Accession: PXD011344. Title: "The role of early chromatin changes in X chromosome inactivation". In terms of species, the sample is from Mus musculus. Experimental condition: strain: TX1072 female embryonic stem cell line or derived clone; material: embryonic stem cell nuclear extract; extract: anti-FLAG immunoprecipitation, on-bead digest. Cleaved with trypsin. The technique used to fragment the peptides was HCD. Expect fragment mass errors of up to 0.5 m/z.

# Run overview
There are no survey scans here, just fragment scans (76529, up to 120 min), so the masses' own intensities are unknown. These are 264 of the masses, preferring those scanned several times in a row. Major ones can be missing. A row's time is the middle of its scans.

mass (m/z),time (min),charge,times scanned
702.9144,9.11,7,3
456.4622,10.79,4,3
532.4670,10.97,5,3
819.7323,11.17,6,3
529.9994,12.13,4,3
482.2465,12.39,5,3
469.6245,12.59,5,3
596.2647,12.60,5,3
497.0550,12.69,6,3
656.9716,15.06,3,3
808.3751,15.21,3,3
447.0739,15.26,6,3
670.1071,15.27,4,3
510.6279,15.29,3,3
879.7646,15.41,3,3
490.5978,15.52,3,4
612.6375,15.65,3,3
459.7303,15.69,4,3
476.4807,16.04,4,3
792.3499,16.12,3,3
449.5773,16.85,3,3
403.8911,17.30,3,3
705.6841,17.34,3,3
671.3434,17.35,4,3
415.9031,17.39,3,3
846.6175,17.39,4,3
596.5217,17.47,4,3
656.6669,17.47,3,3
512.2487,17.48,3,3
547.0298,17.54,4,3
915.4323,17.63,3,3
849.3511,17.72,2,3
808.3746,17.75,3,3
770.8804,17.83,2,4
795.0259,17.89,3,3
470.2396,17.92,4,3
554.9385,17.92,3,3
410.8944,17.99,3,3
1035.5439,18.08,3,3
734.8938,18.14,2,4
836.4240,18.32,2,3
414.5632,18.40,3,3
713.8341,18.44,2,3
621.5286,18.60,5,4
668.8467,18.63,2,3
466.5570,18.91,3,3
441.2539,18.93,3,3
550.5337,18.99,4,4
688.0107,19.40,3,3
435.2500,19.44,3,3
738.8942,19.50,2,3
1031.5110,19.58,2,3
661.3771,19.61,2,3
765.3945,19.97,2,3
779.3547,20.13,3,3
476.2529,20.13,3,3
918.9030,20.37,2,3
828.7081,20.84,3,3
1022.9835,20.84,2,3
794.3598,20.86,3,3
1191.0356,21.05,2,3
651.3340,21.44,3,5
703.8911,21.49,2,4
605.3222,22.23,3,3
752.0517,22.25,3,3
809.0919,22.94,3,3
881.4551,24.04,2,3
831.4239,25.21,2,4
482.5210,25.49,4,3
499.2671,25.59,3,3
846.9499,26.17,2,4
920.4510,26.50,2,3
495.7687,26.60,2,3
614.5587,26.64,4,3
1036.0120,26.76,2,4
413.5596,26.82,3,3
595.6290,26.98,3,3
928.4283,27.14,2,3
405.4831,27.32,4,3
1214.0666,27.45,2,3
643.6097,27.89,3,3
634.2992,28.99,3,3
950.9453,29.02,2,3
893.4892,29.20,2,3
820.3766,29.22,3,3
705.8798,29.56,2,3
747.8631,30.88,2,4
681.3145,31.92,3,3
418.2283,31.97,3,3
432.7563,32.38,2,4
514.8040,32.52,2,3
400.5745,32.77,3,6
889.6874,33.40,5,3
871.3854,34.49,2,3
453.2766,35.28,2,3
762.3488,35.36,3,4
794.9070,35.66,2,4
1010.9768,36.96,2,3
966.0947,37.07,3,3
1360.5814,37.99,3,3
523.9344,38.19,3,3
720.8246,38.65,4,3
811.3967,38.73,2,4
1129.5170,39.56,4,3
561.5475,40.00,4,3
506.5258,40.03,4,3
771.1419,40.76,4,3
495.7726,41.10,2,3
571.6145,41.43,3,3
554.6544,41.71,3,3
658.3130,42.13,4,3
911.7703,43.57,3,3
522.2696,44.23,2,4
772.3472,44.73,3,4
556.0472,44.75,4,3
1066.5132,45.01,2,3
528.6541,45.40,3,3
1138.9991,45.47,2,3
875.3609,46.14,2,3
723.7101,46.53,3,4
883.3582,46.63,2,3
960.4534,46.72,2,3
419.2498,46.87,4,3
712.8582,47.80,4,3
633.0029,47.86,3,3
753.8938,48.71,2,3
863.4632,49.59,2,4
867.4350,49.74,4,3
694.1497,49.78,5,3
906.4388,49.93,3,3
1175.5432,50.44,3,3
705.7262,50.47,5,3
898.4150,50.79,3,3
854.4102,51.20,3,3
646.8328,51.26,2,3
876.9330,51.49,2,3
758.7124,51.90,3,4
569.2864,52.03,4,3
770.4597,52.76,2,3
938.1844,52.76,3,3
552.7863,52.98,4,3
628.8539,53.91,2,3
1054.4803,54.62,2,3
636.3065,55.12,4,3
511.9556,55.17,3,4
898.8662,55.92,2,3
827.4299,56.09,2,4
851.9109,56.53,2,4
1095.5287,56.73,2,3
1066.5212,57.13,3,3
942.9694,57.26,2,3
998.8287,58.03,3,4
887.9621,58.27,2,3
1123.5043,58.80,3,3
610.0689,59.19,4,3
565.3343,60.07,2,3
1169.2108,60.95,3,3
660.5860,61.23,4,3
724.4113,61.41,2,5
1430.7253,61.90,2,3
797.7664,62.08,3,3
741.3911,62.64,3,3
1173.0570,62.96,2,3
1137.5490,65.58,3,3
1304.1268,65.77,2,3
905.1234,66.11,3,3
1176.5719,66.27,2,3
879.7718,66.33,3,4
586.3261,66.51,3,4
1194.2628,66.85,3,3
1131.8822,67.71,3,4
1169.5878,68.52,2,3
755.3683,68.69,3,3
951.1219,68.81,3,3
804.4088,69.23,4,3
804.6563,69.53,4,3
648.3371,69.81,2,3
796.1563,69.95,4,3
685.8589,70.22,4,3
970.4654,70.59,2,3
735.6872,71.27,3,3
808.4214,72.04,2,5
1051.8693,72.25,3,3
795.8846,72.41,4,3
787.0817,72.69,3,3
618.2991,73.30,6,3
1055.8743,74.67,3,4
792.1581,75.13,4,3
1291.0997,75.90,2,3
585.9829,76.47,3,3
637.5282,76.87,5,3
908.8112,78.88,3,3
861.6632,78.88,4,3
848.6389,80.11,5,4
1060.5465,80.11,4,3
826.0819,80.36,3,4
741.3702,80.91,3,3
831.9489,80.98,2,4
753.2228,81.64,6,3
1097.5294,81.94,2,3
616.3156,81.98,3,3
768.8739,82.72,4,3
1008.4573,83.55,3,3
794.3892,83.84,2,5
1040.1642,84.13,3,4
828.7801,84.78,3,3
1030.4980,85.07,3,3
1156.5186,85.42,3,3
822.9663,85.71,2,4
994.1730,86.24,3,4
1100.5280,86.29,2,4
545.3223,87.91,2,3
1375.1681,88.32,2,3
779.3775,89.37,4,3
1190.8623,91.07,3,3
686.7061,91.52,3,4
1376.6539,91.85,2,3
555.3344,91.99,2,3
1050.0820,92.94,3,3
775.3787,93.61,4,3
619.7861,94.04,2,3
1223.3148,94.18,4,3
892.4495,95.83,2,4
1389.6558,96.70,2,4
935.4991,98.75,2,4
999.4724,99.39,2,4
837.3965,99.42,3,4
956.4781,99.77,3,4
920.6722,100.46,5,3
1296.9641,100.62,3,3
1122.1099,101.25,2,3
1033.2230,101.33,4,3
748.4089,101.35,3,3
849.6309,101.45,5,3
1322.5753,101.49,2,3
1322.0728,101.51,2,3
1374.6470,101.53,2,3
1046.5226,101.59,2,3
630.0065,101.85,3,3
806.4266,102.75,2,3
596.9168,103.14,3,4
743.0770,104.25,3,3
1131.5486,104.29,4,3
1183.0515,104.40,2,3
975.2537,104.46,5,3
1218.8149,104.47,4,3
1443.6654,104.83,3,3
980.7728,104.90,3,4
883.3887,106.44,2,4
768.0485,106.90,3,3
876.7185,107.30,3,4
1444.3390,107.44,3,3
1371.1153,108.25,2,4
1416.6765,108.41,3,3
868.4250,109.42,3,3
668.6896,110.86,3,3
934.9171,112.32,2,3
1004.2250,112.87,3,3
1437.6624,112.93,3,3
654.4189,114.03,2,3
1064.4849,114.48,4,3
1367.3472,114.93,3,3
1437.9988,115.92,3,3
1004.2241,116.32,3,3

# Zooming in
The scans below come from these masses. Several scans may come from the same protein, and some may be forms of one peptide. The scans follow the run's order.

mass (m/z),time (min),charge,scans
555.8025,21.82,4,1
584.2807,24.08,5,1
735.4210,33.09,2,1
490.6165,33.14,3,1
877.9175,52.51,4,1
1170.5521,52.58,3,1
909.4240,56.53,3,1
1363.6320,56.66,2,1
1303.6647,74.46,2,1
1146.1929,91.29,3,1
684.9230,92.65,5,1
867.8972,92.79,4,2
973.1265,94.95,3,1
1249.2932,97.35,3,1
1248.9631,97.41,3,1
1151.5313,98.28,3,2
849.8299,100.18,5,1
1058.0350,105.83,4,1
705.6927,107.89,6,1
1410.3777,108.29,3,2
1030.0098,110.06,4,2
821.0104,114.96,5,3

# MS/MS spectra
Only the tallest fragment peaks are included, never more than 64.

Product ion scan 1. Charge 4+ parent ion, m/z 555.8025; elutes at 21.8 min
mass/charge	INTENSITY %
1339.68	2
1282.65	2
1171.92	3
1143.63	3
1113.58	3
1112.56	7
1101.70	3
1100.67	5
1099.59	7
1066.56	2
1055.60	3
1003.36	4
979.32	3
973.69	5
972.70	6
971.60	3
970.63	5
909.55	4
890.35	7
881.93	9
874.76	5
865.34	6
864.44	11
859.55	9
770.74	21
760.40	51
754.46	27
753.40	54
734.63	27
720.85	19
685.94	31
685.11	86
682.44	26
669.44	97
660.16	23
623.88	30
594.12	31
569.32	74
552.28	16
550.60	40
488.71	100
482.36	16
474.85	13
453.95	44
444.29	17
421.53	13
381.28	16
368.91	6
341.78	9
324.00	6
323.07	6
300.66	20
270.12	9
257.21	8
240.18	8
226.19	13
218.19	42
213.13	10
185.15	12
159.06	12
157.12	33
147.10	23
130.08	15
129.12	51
Assignment: KKPKPYVEEPDGVAISTYAK
Certainty: 0.99
Competing matches: none found
Peaks accounted for: 129.12 (y1-H2O or b2^2) | 147.10 (y1) | 218.19 (y2) | 240.18 (b2-NH3) | 257.21 (b2) | 341.78 (y6^2) | 381.28 (y3) | 421.53 (b7^2) | 482.36 (b4 or y4) | 550.60 (b9^2) | 552.28 (y5-NH3 or y11-H2O^2) | 569.32 (y5) | 682.44 (y6) | 685.11 (b12^2) | 734.63 (b13^2) | 753.40 (y7) | 754.46 (y7 M+1) | 909.55 (y9) | 970.63 (b8) | 971.60 (b8 M+1) | 1099.59 (b9) | 1100.67 (b9 M+1)

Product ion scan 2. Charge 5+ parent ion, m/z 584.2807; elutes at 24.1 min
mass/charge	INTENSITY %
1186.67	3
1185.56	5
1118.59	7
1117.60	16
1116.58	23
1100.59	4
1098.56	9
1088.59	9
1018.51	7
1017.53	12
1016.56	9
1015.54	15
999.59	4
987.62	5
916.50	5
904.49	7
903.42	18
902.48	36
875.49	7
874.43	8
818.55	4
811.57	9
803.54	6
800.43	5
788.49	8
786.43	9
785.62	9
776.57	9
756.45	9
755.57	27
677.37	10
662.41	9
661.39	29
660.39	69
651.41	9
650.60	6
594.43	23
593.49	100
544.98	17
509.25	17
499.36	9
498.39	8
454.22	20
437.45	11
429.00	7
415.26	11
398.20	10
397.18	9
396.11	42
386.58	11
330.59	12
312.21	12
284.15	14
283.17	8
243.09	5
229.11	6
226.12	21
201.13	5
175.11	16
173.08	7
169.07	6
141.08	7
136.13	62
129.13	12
Assignment: VADREPSFLTPQGNGYPADNQPGGHHR
Certainty: 0.98
Competing matches: none found
Peaks accounted for: 136.13 (Imm-Y) | 175.11 (y1) | 312.21 (y2) | 509.25 (y9^2) | 544.98 (y10^2) | 593.49 (y11^2) | 651.41 (b6-NH3) | 660.39 (y6) | 661.39 (y6 M+1) | 776.57 (b15-H2O^2) | 785.62 (b15^2) | 788.49 (y7) | 902.48 (y8 or b8) | 916.50 (y25^3) | 987.62 (a9) | 1015.54 (b9) | 1016.56 (b9 M+1) | 1017.53 (y9) | 1018.51 (y9 M+1) | 1088.59 (y10) | 1098.56 (b10-H2O) | 1116.58 (b10) | 1117.60 (b10 M+1) | 1185.56 (y11) | 1186.67 (y11 M+1)

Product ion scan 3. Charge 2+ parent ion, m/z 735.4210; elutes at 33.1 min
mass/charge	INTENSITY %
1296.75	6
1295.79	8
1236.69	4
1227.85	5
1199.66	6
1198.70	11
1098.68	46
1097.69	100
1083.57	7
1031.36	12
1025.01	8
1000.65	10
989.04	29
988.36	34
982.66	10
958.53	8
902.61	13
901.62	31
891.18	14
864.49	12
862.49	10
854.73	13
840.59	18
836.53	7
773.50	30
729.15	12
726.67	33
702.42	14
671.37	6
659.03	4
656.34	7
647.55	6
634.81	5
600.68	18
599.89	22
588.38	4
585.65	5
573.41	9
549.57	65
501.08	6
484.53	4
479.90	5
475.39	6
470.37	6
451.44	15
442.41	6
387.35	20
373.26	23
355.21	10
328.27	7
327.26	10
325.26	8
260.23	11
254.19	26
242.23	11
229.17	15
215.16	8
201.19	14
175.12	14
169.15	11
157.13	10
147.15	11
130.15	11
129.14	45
Assignment: ASLTPVKAEADLVR
Certainty: 0.99
Competing matches: none found
Peaks accounted for: 157.13 (y1-H2O) | 175.12 (y1) | 254.19 (b3-H2O) | 355.21 (b4-H2O) | 373.26 (b4) | 387.35 (y3) | 451.44 (y8^2) | 470.37 (b5) | 501.08 (y9^2) | 549.57 (y10^2) | 573.41 (y5) | 599.89 (y11^2) | 647.55 (y12-H2O^2) | 656.34 (y12^2) | 702.42 (y6) | 726.67 (p-H2O^2) | 773.50 (y7) | 901.62 (y8) | 902.61 (y8 M+1) | 982.66 (y9-H2O) | 1000.65 (y9) | 1083.57 (b11) | 1097.69 (y10) | 1098.68 (y10 M+1) | 1198.70 (y11) | 1199.66 (y11 M+1) | 1295.79 (b13) | 1296.75 (b13 M+1)

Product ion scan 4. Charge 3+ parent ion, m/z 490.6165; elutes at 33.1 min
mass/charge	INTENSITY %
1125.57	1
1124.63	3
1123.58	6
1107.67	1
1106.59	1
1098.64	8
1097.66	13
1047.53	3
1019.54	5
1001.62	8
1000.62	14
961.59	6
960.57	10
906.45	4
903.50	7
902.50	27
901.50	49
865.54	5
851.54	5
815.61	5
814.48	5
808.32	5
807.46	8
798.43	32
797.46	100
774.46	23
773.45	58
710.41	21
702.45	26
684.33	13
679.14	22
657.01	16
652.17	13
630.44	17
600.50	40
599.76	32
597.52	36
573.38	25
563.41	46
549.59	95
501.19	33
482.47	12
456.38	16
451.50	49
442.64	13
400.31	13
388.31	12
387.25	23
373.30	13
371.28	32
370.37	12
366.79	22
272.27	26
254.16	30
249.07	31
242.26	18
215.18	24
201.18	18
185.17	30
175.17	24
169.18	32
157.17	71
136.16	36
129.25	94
Same neutral mass as scan 3, at another charge and at about the same time. Shared peaks include that scan's y7, y8, y8^2, y9, y9^2, y10, y10^2 and y11^2.
Assignment: ASLTPVKAEADLVR
Certainty: 0.99
Competing matches: none found
Peaks accounted for: 157.17 (y1-H2O) | 175.17 (y1) | 254.16 (b3-H2O) | 272.27 (b3) | 366.79 (y10^3) | 370.37 (y3-NH3) | 373.30 (b4) | 387.25 (y3 or y7^2) | 400.31 (y11^3) | 451.50 (y8^2) | 501.19 (y9^2) | 549.59 (y10^2) | 573.38 (y5) | 599.76 (y11^2) | 684.33 (y6-H2O) | 702.45 (y6) | 773.45 (y7) | 774.46 (y7 M+1) | 901.50 (y8) | 902.50 (y8 M+1) | 1000.62 (y9) | 1001.62 (y9 M+1) | 1097.66 (y10) | 1098.64 (y10 M+1)

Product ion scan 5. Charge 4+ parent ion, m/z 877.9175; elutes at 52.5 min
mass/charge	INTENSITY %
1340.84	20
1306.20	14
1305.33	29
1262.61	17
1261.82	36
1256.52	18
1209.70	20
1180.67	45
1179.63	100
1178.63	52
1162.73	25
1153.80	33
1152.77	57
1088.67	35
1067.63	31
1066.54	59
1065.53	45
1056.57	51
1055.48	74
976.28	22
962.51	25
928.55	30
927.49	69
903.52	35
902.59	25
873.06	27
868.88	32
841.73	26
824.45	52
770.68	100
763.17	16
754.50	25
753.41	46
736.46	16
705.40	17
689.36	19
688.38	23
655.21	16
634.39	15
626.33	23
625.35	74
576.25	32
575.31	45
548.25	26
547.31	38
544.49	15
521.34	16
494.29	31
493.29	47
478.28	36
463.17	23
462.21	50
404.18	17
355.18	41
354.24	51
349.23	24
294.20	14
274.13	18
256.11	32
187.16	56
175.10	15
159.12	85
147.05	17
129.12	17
Assignment: SVSVQTNLASPEPHLHPSQSEDLGACAQFESSR
Certainty: 0.90
Competing matches: none found
Peaks accounted for: 159.12 (a2) | 175.10 (y1) | 187.16 (b2) | 274.13 (b3) | 349.23 (y3) | 478.28 (y4) | 625.35 (y5) | 626.33 (y5 M+1) | 688.38 (a7 or y19^3) | 736.46 (y6-NH3) | 753.41 (y6) | 754.50 (y6 M+1) | 824.45 (y7) | 841.73 (y23^3) | 927.49 (y8) | 928.55 (y8 M+1) | 962.51 (b28^3) | 1055.48 (y10) | 1056.57 (y10 M+1) | 1256.52 (b24^2) | 1261.82 (y23^2) | 1305.33 (y24^2) | 1340.84 (y25^2)

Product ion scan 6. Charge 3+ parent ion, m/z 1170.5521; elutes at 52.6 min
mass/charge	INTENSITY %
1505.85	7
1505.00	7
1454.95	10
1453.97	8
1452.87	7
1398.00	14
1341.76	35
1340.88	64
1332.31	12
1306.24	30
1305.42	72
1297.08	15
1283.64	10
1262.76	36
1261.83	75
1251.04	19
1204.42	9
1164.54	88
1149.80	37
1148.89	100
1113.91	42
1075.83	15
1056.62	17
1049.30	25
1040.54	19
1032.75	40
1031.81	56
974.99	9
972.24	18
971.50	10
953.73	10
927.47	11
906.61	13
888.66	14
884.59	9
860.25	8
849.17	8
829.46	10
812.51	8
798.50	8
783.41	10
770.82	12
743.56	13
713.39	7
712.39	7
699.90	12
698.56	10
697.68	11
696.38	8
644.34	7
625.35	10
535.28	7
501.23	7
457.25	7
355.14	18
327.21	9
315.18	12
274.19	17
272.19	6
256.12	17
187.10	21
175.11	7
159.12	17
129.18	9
Assignment: SVSVQTNLASPEPHLHPSQSEDLGACAQFESSR picked at isotope +1
Certainty: 0.80
Competing matches: SVSVQTNLASPEPHLHPSQ(deam)SEDLGACAQFESSR [0.05]; anything else [0.15]
A deamidated peptide is hard to tell from a heavier isotope of the unmodified one.
Peaks accounted for under the best match: 159.12 (a2) | 175.11 (y1) | 187.10 (b2) | 256.12 (b3-H2O) | 274.19 (b3) | 355.14 (b4-H2O) | 501.23 (b5) | 625.35 (y5) | 699.90 (b20^3) | 812.51 (b8-NH3) | 829.46 (b8) | 906.61 (y17^2) | 927.47 (y8) | 974.99 (y18^2) | 1031.81 (y19^2) | 1049.30 (b20^2) | 1056.62 (a11) | 1113.91 (b21^2) | 1148.89 (y21^2) | 1164.54 (p-H2O^3) | 1261.83 (y23^2) | 1283.64 (y12) | 1305.42 (y24^2) | 1340.88 (y25^2) | 1453.97 (y27^2) | 1505.00 (y28^2)

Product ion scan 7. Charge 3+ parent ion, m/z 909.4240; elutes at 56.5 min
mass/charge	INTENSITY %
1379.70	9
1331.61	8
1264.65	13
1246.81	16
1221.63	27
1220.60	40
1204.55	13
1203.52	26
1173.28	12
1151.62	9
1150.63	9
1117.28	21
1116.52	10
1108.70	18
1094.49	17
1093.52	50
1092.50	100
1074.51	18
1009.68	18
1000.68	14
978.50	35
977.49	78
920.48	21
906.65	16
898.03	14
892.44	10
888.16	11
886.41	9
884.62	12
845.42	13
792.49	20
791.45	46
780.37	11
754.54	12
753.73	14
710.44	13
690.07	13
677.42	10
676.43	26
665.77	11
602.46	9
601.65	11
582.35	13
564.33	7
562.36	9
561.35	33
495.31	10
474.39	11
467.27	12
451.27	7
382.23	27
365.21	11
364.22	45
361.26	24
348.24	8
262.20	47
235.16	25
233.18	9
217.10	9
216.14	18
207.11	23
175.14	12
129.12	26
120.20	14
Assignment: FSFLSKPVDENNQQDGEDDSLVSR
Certainty: 0.99
Competing matches: none found
Peaks accounted for: 120.20 (Imm-F) | 175.14 (y1) | 207.11 (a2) | 235.16 (b2) | 262.20 (y2) | 361.26 (y3) | 364.22 (b3-H2O) | 365.21 (b3-H2O M+1) | 382.23 (b3) | 467.27 (a4) | 474.39 (y4) | 495.31 (b4) | 561.35 (y5) | 562.36 (y5 M+1) | 564.33 (b5-H2O) | 582.35 (b5) | 676.43 (y6) | 677.42 (y6 M+1) | 690.07 (b12^2) | 710.44 (b6) | 791.45 (y7) | 792.49 (y7 M+1) | 906.65 (b8) | 920.48 (y8) | 977.49 (y9) | 978.50 (y9 M+1) | 1074.51 (y10-H2O or b19-H2O^2) | 1092.50 (y10) | 1093.52 (y10 M+1) | 1116.52 (y20^2) | 1150.63 (b10) | 1173.28 (y21^2) | 1203.52 (y11-NH3) | 1204.55 (y11-NH3 M+1) | 1220.60 (y11) | 1221.63 (y11 M+1) | 1246.81 (y22^2) | 1264.65 (b11) | 1331.61 (y12-NH3)

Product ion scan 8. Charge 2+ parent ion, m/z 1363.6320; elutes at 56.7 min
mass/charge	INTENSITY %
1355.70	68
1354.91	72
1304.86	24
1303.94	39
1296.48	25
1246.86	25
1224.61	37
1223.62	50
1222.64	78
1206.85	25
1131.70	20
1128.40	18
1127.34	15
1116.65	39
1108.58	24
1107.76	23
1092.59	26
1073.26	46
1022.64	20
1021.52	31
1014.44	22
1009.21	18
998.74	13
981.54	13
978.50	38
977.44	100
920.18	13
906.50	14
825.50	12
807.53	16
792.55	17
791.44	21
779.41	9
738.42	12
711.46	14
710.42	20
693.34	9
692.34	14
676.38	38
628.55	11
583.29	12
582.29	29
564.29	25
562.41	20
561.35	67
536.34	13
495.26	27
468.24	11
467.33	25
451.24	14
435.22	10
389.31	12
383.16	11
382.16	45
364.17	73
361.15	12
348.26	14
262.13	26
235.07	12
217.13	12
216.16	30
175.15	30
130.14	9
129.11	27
Same neutral mass as scan 7, in a different charge state and at about the same time. Recurring here: scan 7's y3, y5, y6, y7, y9, y10, y20^2 and y22^2.
Assignment: FSFLSKPVDENNQQDGEDDSLVSR
Certainty: 0.99
Competing matches: none found
Peaks accounted for: 175.15 (y1) | 235.07 (b2) | 262.13 (y2) | 361.15 (y3) | 364.17 (b3-H2O) | 382.16 (b3) | 383.16 (b3 M+1) | 467.33 (a4) | 495.26 (b4) | 561.35 (y5) | 562.41 (y5 M+1) | 564.29 (b5-H2O) | 582.29 (b5) | 583.29 (b5 M+1) | 676.38 (y6) | 692.34 (b6-H2O) | 710.42 (b6) | 779.41 (a7) | 791.44 (y7) | 807.53 (b7) | 906.50 (b8) | 977.44 (y9) | 978.50 (y9 M+1) | 1009.21 (y18^2) | 1021.52 (b9) | 1022.64 (b9 M+1) | 1073.26 (y19^2) | 1092.59 (y10) | 1116.65 (y20^2) | 1246.86 (y22^2) | 1354.91 (p-H2O^2)

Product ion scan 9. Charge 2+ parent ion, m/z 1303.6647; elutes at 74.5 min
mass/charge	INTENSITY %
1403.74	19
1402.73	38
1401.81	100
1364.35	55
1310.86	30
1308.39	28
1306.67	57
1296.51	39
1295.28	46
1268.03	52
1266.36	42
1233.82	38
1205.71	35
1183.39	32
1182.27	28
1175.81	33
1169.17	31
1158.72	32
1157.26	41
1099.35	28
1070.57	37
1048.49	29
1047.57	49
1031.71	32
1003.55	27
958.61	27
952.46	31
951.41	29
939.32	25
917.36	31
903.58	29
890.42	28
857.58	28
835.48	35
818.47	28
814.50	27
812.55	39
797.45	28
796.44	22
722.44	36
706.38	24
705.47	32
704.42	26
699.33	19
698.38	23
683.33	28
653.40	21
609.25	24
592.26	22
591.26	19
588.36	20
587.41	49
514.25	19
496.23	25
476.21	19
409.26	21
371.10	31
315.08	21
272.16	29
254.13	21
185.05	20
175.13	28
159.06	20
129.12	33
Assignment: YMNSLLIGELAPEQPSFEPTKNK
Certainty: 0.90
Competing matches: none found
Peaks accounted for: 129.12 (y1-H2O) | 409.26 (b3) | 496.23 (b4) | 587.41 (y5) | 588.36 (y5 M+1) | 591.26 (b5-H2O) | 592.26 (b5-NH3) | 609.25 (b5) | 698.38 (y6-H2O) | 704.42 (b6-H2O) | 705.47 (b6-NH3) | 722.44 (b6) | 818.47 (b7-NH3) | 835.48 (b7) | 1003.55 (b9-H2O) | 1047.57 (y9) | 1048.49 (y9 M+1) | 1175.81 (y10) | 1205.71 (b11) | 1401.81 (y12) | 1402.73 (y12 M+1)

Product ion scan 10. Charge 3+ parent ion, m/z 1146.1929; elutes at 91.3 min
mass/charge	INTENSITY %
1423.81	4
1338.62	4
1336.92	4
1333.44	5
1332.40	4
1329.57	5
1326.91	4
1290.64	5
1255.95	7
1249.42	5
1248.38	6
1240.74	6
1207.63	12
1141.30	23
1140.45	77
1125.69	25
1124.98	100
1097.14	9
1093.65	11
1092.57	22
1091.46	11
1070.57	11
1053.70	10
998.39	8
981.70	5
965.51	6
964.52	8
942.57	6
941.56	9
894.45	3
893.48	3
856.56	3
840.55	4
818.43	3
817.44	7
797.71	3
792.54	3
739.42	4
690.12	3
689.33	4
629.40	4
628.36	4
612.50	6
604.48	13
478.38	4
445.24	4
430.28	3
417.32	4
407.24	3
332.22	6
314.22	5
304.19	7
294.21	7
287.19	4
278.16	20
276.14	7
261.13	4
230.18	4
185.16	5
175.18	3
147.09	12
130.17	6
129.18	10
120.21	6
Assignment: FRCPEALFQPSFLGM(ox)ESCGIHETTFNSIMK
Certainty: 0.90
Competing matches: none found
Peaks accounted for: 129.18 (y1-H2O) | 147.09 (y1) | 261.13 (y2-NH3) | 276.14 (a2) | 278.16 (y2) | 287.19 (b2-NH3) | 304.19 (b2) | 407.24 (b3) | 478.38 (y4) | 604.48 (y10^2) | 739.42 (y6) | 817.44 (b7) | 818.43 (b7 M+1) | 840.55 (y7) | 941.56 (y8) | 942.57 (y8 M+1) | 964.52 (b8) | 998.39 (y18-H2O^2) | 1070.57 (y9) | 1092.57 (b9) | 1093.65 (b9 M+1) | 1097.14 (y29^3 or b29^3) | 1124.98 (y20^2) | 1140.45 (p-H2O^3) | 1207.63 (y10) | 1423.81 (b12)

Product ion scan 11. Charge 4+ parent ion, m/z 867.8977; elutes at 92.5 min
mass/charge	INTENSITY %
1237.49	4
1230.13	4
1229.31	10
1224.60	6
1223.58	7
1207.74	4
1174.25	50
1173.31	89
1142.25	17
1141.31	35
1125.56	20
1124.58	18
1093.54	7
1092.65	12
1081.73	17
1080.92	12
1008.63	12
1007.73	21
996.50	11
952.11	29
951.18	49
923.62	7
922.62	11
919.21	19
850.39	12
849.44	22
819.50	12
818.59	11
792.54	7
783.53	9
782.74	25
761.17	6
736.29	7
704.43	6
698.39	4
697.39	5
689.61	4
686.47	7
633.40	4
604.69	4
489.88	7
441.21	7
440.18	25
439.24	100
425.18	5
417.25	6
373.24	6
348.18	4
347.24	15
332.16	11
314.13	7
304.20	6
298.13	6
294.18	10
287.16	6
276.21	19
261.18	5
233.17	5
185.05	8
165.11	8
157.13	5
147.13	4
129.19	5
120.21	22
Relative to scan 10, this peptide measures about 32.00 Da heavier. Shared peaks include scan 10's b2 and y1. Shifted by that mass: that scan's b3 to 439.24, b7 to 849.44, b8 to 996.50.
Assignment: FRC(diox)PEALFQPSFLGMESCGIHETTFNSIM(ox)K
Certainty: 0.85
Competing matches: anything else [0.15]
Peaks accounted for: 120.21 (Imm-F) | 129.19 (y1-H2O) | 147.13 (y1) | 276.21 (a2 or y2-H2O) | 287.16 (b2-NH3) | 294.18 (y2) | 304.20 (b2) | 425.18 (b7^2) | 439.24 (b3) | 440.18 (b3 M+1) | 697.39 (y12^2) | 736.29 (b6) | 782.74 (y21^3) | 792.54 (y14^2) | 849.44 (b7) | 850.39 (b7 M+1) | 922.62 (y16^2) | 951.18 (y17^2) | 996.50 (b8) | 1007.73 (y18^2) | 1080.92 (y19^2) | 1124.58 (b9 or y20^2) | 1173.31 (y21^2) | 1223.58 (y10) | 1224.60 (y10 M+1)

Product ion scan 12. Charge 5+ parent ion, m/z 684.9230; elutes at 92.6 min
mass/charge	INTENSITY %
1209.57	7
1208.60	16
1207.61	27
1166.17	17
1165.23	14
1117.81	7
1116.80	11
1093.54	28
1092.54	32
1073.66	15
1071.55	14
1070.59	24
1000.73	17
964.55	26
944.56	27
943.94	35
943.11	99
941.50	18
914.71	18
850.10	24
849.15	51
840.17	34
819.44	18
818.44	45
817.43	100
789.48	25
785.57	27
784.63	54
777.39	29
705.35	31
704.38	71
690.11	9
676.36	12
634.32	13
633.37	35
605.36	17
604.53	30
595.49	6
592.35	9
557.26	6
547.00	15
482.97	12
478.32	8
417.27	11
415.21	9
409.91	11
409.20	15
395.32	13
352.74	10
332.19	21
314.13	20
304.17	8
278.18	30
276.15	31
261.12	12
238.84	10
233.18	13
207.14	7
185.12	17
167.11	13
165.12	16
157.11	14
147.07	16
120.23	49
Relative to scan 10, this peptide measures about 15.98 Da lighter. The peaks in common include scan 10's b8, b9, y1, y2, y4, y8, y9 and y10. Shifted by that mass, divided by the ion's charge: that scan's y20^2 to 1116.80.
Assignment: FRCPEALFQPSFLGMESCGIHETTFNSIMK
Certainty: 0.99
Competing matches: none found
Peaks accounted for: 120.23 (Imm-F) | 147.07 (y1) | 261.12 (y2-NH3) | 276.15 (a2) | 278.18 (y2) | 304.17 (b2) | 352.74 (b6^2) | 409.20 (b7^2) | 478.32 (y4) | 482.97 (b8^2) | 547.00 (b9^2) | 592.35 (y5) | 595.49 (b10^2) | 633.37 (b5) | 634.32 (b5 M+1) | 676.36 (a6) | 704.38 (b6) | 705.35 (b6 M+1) | 777.39 (y21^3) | 784.63 (b21^3 or y14^2) | 789.48 (a7) | 817.43 (b7) | 818.44 (b7 M+1) | 849.15 (y15^2) | 914.71 (y16^2) | 941.50 (y8) | 943.11 (y17^2) | 964.55 (b8) | 1070.59 (y9) | 1071.55 (y9 M+1) | 1092.54 (b9) | 1093.54 (b9 M+1) | 1116.80 (y20^2) | 1165.23 (y21^2) | 1207.61 (y10) | 1208.60 (y10 M+1)

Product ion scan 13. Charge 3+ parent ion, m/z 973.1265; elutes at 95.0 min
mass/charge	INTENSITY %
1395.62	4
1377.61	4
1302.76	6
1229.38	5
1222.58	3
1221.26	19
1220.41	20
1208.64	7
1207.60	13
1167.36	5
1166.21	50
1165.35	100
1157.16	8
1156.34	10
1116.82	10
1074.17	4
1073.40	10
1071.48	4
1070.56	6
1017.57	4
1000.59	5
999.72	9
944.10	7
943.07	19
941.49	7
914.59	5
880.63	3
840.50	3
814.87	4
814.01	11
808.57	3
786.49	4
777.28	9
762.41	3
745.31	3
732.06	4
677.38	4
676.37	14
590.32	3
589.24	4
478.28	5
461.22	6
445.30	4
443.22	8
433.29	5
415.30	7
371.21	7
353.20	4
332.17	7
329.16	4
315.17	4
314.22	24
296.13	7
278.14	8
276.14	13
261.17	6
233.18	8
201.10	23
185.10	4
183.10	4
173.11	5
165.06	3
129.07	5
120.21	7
Compared with scan 12, the neutral mass is about 503.22 Da lighter. Shared peaks include that scan's y8, y9, y10, y16^2, y17^2, y20^2, y21^2 and y21^3. Moved by the same mass: that scan's b6 to 201.10 (b2 here), b7 to 314.22 (b3 here), b9 to 589.24 (b5 here).
Assignment: EALFQPSFLGMESCGIHETTFNSIMK
Certainty: 0.99
Competing matches: none found
Peaks accounted for: 120.21 (Imm-F) | 129.07 (y1-H2O) | 173.11 (a2) | 183.10 (b2-H2O) | 201.10 (b2) | 261.17 (y2-NH3) | 278.14 (y2) | 296.13 (b3-H2O) | 314.22 (b3) | 433.29 (a4) | 443.22 (b4-H2O) | 478.28 (y4) | 589.24 (b5) | 777.28 (y21^3) | 840.50 (y7) | 914.59 (y16^2) | 941.49 (y8) | 943.07 (y17^2) | 999.72 (y18^2) | 1070.56 (y9) | 1071.48 (y9 M+1) | 1073.40 (y19^2 or b10-NH3) | 1116.82 (y20^2) | 1165.35 (y21^2) | 1207.60 (y10) | 1208.64 (y10 M+1) | 1220.41 (b22^2 or y22-H2O^2)

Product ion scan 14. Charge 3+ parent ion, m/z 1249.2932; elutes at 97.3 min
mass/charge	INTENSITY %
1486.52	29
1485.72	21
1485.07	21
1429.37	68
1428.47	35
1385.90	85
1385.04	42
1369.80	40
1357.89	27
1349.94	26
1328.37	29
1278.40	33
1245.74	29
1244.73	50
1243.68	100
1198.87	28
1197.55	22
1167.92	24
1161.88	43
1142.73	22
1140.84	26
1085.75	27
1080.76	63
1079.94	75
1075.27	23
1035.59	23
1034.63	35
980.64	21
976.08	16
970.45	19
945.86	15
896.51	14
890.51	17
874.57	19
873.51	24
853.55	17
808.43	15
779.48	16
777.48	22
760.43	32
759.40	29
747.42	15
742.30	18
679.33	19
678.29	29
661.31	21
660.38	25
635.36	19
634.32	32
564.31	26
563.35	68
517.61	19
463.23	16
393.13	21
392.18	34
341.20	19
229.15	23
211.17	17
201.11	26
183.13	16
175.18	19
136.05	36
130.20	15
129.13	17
Assignment: DLYANTVLSGGTTMYPGIADRMQKEITALAPSTMK picked at isotope +1
Certainty: 0.50
Competing matches: DLYANTVLSGGTTMYPGIADRMQ(deam)KEITALAPSTMK [0.15]; DLYANTVLSGGTTMYPGLADRMQ(deam)KEITALAPSTMK [0.15]; anything else [0.20]
Peaks accounted for under the best match: 129.13 (y1-H2O) | 136.05 (Imm-Y) | 201.11 (a2) | 211.17 (b2-H2O) | 229.15 (b2) | 392.18 (b3) | 463.23 (b4) | 563.35 (y5) | 564.31 (y5 M+1) | 634.32 (y6) | 660.38 (b6-H2O) | 678.29 (b6) | 747.42 (y7) | 759.40 (b7-H2O) | 777.48 (b7) | 873.51 (b8-NH3) | 890.51 (b8) | 1034.63 (b10) | 1035.59 (b10 M+1) | 1079.94 (y20^2) | 1385.04 (y26^2) | 1428.47 (y27^2) | 1485.07 (y28^2)

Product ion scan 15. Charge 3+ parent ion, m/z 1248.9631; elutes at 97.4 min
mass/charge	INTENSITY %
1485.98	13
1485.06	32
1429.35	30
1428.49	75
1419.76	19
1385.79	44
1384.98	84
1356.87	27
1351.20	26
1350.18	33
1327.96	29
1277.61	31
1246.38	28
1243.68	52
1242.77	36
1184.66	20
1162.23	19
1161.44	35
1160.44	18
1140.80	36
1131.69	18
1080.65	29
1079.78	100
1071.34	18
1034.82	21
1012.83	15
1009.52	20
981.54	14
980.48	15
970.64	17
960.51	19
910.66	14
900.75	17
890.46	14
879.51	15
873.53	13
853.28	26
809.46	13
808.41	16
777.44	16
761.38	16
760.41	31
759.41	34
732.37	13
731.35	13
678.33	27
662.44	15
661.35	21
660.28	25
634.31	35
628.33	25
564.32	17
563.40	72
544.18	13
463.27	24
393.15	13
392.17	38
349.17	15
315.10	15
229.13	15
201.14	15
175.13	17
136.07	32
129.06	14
Assignment: DLYANTVLSGGTTMYPGIADRMQKEITALAPSTMK
Certainty: 0.50
Competing matches: DLYANTVLSGGTTMYPGLADRMQKEITALAPSTMK [0.50]
The I/L forms fit the peaks equally well.
Peaks accounted for under the best match: 129.06 (y1-H2O) | 136.07 (Imm-Y) | 201.14 (a2) | 229.13 (b2) | 392.17 (b3) | 393.15 (b3 M+1) | 463.27 (b4) | 563.40 (y5) | 564.32 (y5 M+1) | 634.31 (y6) | 660.28 (b6-H2O) | 678.33 (b6) | 759.41 (b7-H2O) | 777.44 (b7) | 890.46 (b8) | 910.66 (y16^2) | 960.51 (b9-NH3) | 1079.78 (y20^2) | 1161.44 (y21^2 or y11) | 1277.61 (y23^2) | 1327.96 (y24^2) | 1384.98 (y26^2) | 1428.49 (y27^2) | 1485.06 (y28^2)

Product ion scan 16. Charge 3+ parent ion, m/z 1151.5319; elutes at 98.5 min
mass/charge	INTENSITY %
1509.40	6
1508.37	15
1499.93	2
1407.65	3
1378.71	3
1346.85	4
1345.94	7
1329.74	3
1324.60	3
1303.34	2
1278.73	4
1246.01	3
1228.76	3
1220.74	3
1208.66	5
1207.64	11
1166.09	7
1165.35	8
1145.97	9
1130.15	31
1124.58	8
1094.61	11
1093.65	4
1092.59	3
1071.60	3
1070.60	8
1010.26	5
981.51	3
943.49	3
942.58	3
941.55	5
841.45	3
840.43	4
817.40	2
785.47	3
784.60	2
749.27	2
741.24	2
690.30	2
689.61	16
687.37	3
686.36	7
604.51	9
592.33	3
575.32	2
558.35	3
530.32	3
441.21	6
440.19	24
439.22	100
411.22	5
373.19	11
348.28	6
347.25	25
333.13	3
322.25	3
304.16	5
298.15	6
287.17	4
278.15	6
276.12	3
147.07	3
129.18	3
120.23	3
Assignment: FRC(diox)PEALFQPSFLGMESCGIHETTFNSIMK
Certainty: 0.45
Competing matches: FRCPEALFQPSFLGM(diox)ESCGIHETTFNSIMK [0.15]; anything else [0.40]
Too few site-determining ions to place the modification firmly.
Peaks accounted for under the best match: 129.18 (y1-H2O) | 147.07 (y1) | 278.15 (y2) | 287.17 (b2-NH3) | 304.16 (b2) | 373.19 (y3-H2O) | 411.22 (a3) | 439.22 (b3) | 440.19 (b3 M+1) | 575.32 (y5-NH3) | 592.33 (y5) | 604.51 (y10^2) | 689.61 (y12^2) | 784.60 (y14^2) | 941.55 (y8) | 942.58 (y8 M+1) | 1070.60 (y9) | 1071.60 (y9 M+1) | 1124.58 (b9) | 1145.97 (p-H2O^3) | 1165.35 (y21^2) | 1207.64 (y10) | 1208.66 (y10 M+1)

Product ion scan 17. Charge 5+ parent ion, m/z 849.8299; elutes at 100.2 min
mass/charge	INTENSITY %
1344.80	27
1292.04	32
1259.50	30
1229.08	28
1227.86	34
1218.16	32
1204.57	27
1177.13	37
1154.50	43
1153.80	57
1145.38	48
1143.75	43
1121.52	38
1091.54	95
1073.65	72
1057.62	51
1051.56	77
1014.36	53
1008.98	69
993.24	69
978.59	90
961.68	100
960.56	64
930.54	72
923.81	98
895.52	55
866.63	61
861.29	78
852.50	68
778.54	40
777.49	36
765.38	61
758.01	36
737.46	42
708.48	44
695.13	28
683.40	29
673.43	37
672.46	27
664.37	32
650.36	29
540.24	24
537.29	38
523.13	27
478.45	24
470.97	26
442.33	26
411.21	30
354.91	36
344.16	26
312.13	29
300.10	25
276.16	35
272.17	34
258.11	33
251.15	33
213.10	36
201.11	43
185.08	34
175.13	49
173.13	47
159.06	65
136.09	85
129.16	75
Assignment: KYSVWIGGSILASLSTFQQM(ox)WISKQEYDESGPSIVHR picked at isotope +1
Certainty: 0.75
Competing matches: KYSVWIGGSILASLSTFQQM(ox)WISKQ(deam)EYDESGPSIVHR [0.05]; anything else [0.20]
A deamidated peptide is hard to tell from a heavier isotope of the unmodified one.
Peaks accounted for under the best match: 136.09 (Imm-Y) | 159.06 (Imm-W) | 175.13 (y1) | 312.13 (y2) | 354.91 (y6^2) | 411.21 (y3) | 478.45 (b4) | 664.37 (b5) | 695.13 (y12^2) | 708.48 (y6) | 765.38 (y7) | 777.49 (b6) | 852.50 (y8) | 861.29 (y21^3) | 866.63 (y15^2) | 978.59 (b9) | 1014.36 (y26^3) | 1091.54 (b10) | 1153.80 (y19^2) | 1204.57 (b11) | 1259.50 (y11) | 1344.80 (b13-H2O)

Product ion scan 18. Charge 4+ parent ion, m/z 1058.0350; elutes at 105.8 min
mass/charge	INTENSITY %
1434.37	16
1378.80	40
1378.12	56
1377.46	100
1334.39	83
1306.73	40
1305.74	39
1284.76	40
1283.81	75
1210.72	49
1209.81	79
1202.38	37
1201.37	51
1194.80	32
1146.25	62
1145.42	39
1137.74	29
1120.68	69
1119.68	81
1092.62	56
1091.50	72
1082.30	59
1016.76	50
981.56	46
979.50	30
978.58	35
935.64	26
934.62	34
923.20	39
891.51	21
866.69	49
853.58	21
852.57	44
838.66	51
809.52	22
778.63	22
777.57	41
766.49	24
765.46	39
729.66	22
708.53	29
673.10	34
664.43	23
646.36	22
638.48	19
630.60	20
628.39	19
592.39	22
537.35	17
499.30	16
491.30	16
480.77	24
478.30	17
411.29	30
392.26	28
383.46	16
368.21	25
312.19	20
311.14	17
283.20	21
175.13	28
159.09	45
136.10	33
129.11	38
Assignment: KYSVWIGGSILASLSTFQQMWISKQ(deam)EYDESGPSIVHR
Certainty: 0.40
Competing matches: KYSVWIGGSILASLSTFQQMWISKQEYDESGPSIVHR picked at isotope +1 [0.40]; anything else [0.20]
A deamidated peptide is hard to tell from a heavier isotope of the unmodified one.
Peaks accounted for under the best match: 136.10 (Imm-Y) | 159.09 (Imm-W) | 175.13 (y1) | 312.19 (y2) | 383.46 (y7^2) | 411.29 (y3) | 478.30 (b4) | 491.30 (y9^2) | 630.60 (y11^2) | 638.48 (b12^2) | 646.36 (b5-H2O) | 664.43 (b5) | 708.53 (y6) | 765.46 (y7) | 766.49 (y7 M+1) | 777.57 (b6) | 778.63 (b6 M+1) | 852.57 (y8) | 853.58 (y8 M+1) | 891.51 (b8) | 978.58 (b9) | 981.56 (y9) | 1016.76 (y17^2) | 1082.30 (y18^2) | 1091.50 (b10) | 1092.62 (b10 M+1) | 1146.25 (y19^2) | 1283.81 (y21^2) | 1306.73 (b35^3) | 1334.39 (y22^2) | 1377.46 (y23^2) | 1434.37 (y24^2)

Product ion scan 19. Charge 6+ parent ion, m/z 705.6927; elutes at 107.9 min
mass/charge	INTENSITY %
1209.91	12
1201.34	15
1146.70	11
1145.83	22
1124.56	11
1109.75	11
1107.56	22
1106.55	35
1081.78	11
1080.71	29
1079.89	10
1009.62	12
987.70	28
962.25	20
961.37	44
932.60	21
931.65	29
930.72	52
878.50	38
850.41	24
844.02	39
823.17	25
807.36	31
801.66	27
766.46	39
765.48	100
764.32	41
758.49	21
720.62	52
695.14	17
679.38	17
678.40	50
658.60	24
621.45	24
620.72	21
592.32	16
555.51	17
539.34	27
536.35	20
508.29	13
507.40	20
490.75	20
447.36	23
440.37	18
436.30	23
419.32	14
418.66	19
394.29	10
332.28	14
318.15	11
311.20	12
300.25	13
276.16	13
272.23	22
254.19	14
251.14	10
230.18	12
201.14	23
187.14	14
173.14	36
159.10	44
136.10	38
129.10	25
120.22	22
Assignment: YSVWIGGSILASLSTFQQMWISKQEYDESGPSIVHRK picked at isotope +1
Certainty: 0.75
Competing matches: YSVWIGGSILASLSTFQQMWISKQ(deam)EYDESGPSIVHRK [0.10]; anything else [0.15]
A deamidated peptide is hard to tell from a heavier isotope of the unmodified one.
Peaks accounted for under the best match: 120.22 (Imm-F) | 129.10 (y1-H2O) | 136.10 (Imm-Y) | 159.10 (Imm-W) | 251.14 (b2) | 440.37 (y3) | 447.36 (y8^2) | 490.75 (y9^2) | 536.35 (b4) | 539.34 (y4) | 555.51 (y10^2) | 720.62 (y18^3) | 764.32 (y19^3) | 823.17 (y14^2) | 850.41 (b8) | 930.72 (y16^2) | 961.37 (y24^3 or b18-H2O^2) | 1109.75 (y10) | 1145.83 (y19^2) | 1209.91 (y20^2)

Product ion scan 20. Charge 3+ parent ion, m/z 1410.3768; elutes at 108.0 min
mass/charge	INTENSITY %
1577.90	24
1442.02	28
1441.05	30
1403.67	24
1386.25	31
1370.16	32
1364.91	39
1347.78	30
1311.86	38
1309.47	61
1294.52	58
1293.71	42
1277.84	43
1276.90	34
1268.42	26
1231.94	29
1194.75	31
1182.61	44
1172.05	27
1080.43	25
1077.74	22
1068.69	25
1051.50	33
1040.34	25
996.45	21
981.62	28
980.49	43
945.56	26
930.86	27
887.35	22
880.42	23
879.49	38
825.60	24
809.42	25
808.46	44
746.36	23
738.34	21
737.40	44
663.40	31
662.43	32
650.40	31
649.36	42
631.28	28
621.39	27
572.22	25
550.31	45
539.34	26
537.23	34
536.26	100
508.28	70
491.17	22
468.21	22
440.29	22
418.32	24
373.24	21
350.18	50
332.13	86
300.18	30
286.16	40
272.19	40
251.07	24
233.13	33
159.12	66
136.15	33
Assignment: YSVWIGGSILASLSTFQQMWISKQEYDESGPSIVHRK picked at isotope +1
Certainty: 0.70
Competing matches: YSVWIGGSILASLSTFQQMWISKQ(deam)EYDESGPSIVHRK [0.15]; anything else [0.15]
A deamidated peptide is hard to tell from a heavier isotope of the unmodified one.
Peaks accounted for under the best match: 136.15 (Imm-Y) | 159.12 (Imm-W) | 233.13 (b2-H2O) | 251.07 (b2) | 332.13 (b3-H2O) | 350.18 (b3) | 440.29 (y3) | 491.17 (y9^2) | 536.26 (b4) | 537.23 (b4 M+1) | 539.34 (y4) | 621.39 (a5) | 631.28 (b5-H2O) | 649.36 (b5) | 887.35 (y15^2) | 930.86 (y16^2) | 945.56 (b9-H2O) | 980.49 (y9) | 981.62 (y9 M+1) | 1080.43 (y18^2) | 1231.94 (y33^3) | 1293.71 (y34^3) | 1309.47 (b35^3) | 1347.78 (b13) | 1441.05 (y24^2)

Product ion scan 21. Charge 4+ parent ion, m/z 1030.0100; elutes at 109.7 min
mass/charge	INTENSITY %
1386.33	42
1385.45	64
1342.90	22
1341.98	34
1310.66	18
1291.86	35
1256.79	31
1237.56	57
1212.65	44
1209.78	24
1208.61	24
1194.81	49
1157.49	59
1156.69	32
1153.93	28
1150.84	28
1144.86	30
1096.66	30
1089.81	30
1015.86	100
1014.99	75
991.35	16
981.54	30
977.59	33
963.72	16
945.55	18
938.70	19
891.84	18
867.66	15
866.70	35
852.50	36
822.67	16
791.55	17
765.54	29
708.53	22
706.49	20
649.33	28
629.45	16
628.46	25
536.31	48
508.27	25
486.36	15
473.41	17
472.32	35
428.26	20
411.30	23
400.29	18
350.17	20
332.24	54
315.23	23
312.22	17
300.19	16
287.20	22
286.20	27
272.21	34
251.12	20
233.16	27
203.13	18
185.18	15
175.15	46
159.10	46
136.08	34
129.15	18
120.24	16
Assignment: YSVWIGGSILASLSTFQQM(ox)WISKQEYDESGPSIVHR picked at isotope +1
Certainty: 0.70
Competing matches: YSVWIGGSILASLSTFQQ(deam)M(ox)WISKQEYDESGPSIVHR [0.15]; YSVWIGGSILASLSTFQ(deam)QM(ox)WISKQEYDESGPSIVHR [0.05]
Peaks accounted for under the best match: 120.24 (Imm-F) | 136.08 (Imm-Y) | 159.10 (Imm-W) | 175.15 (y1) | 233.16 (b2-H2O) | 251.12 (b2) | 312.22 (y2) | 332.24 (b3-H2O) | 350.17 (b3) | 411.30 (y3) | 508.27 (a4) | 536.31 (b4) | 649.33 (b5) | 706.49 (b6) | 708.53 (y6) | 765.54 (y7) | 852.50 (y8) | 866.70 (y15^2) | 945.55 (b9-H2O) | 963.72 (b9 or y9-H2O) | 981.54 (y9) | 1089.81 (y18^2 or y28^3) | 1096.66 (y10) | 1153.93 (y19^2) | 1156.69 (y31^3) | 1208.61 (y20-H2O^2) | 1341.98 (y22^2) | 1385.45 (y23^2)

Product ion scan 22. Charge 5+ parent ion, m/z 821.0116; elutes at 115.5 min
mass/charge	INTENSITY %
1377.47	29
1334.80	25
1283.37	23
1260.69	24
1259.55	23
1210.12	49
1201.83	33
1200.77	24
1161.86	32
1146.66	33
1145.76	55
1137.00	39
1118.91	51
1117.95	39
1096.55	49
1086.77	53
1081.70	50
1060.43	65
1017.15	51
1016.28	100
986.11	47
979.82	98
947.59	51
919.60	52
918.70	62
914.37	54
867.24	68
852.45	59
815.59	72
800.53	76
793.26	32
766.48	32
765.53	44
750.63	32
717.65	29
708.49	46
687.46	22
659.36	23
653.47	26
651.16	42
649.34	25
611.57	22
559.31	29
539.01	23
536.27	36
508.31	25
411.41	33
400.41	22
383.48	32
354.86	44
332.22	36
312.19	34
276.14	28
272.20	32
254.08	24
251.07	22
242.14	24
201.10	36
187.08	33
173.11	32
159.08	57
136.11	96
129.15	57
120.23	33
Assignment: YSVWIGGSILASLSTFQQMWISKQEYDESGPSIVHR picked at isotope +1
Certainty: 0.75
Competing matches: YSVWIGGSILASLSTFQQMWISKQ(deam)EYDESGPSIVHR [0.05]; anything else [0.20]
A deamidated peptide is hard to tell from a heavier isotope of the unmodified one.
Peaks accounted for under the best match: 120.23 (Imm-F) | 136.11 (Imm-Y) | 159.08 (Imm-W) | 251.07 (b2) | 312.19 (y2) | 354.86 (y6^2) | 383.48 (y7^2) | 411.41 (y3) | 508.31 (a4) | 536.27 (b4) | 539.01 (b10^2) | 611.57 (y5) | 649.34 (b5) | 708.49 (y6) | 765.53 (y7) | 852.45 (y8) | 918.70 (y23^3) | 1016.28 (y17^2) | 1081.70 (y18^2) | 1096.55 (y10) | 1145.76 (y19^2) | 1200.77 (y20-H2O^2) | 1259.55 (y11) | 1283.37 (y21^2) | 1377.47 (y23^2)

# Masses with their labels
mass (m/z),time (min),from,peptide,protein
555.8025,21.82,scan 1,KKPKPYVEEPDGVAISTYAK,Arhgap39
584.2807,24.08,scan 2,VADREPSFLTPQGNGYPADNQPGGHHR,Arhgap39
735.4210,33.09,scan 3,ASLTPVKAEADLVR,Arhgap39
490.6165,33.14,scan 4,ASLTPVKAEADLVR,Arhgap39
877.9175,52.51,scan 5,SVSVQTNLASPEPHLHPSQSEDLGACAQFESSR,Arhgap39
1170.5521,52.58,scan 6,SVSVQTNLASPEPHLHPSQSEDLGACAQFESSR picked at isotope +1 (uncertain),Arhgap39
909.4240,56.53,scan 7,FSFLSKPVDENNQQDGEDDSLVSR,Nup98
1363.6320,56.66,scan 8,FSFLSKPVDENNQQDGEDDSLVSR,Nup98
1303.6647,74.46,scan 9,YMNSLLIGELAPEQPSFEPTKNK,Fads1
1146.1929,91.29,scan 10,FRCPEALFQPSFLGM(ox)ESCGIHETTFNSIMK,Actb (or a close relative)
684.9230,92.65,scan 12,FRCPEALFQPSFLGMESCGIHETTFNSIMK,Actb (or a close relative)
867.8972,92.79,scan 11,FRC(diox)PEALFQPSFLGMESCGIHETTFNSIM(ox)K,Actb (or a close relative)
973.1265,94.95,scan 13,EALFQPSFLGMESCGIHETTFNSIMK,Actb (or a close relative)
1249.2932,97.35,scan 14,DLYANTVLSGGTTMYPGIADRMQKEITALAPSTMK picked at isotope +1 (I or L uncertain),Actb (or a close relative)
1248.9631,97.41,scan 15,DLYANTVLSGGTTMYPGIADRMQKEITALAPSTMK (I or L uncertain),Actb (or a close relative)
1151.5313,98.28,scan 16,FRC(diox)PEALFQPSFLGMESCGIHETTFNSIMK (only a guess),"Actb (or a close relative), if the peptide is right"
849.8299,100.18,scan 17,KYSVWIGGSILASLSTFQQM(ox)WISKQEYDESGPSIVHR picked at isotope +1 (uncertain),Actb (or a close relative)
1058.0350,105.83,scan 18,KYSVWIGGSILASLSTFQQMWISKQ(deam)EYDESGPSIVHR (uncertain),Actb (or a close relative)
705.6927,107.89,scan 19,YSVWIGGSILASLSTFQQMWISKQEYDESGPSIVHRK picked at isotope +1 (uncertain),Actb (or a close relative)
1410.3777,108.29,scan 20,YSVWIGGSILASLSTFQQMWISKQEYDESGPSIVHRK picked at isotope +1 (uncertain),Actb (or a close relative)
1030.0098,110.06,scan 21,YSVWIGGSILASLSTFQQM(ox)WISKQEYDESGPSIVHR picked at isotope +1 (modification uncertain),Actb (or a close relative)
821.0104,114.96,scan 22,YSVWIGGSILASLSTFQQMWISKQEYDESGPSIVHR picked at isotope +1 (uncertain),Actb (or a close relative)

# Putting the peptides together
- Scans 1, 2, 3, 4, 5 and 6: 4 peptides of Rho GTPase-activating protein 39 (Arhgap39, P59281). These scans cover residues 213-239, 527-540, 628-660 and 854-873 of its 1107 residues.
- Scans 10, 11, 12, 13, 14, 15, 17, 18, 19, 20, 21 and 22: 6 peptides of Actin, cytoplasmic 1 (Actb, P60710). These scans cover residues 255-284, 292-326 and 336-373 of its 375 residues. Each could also come from a close relative. Scan 16 may belong here too.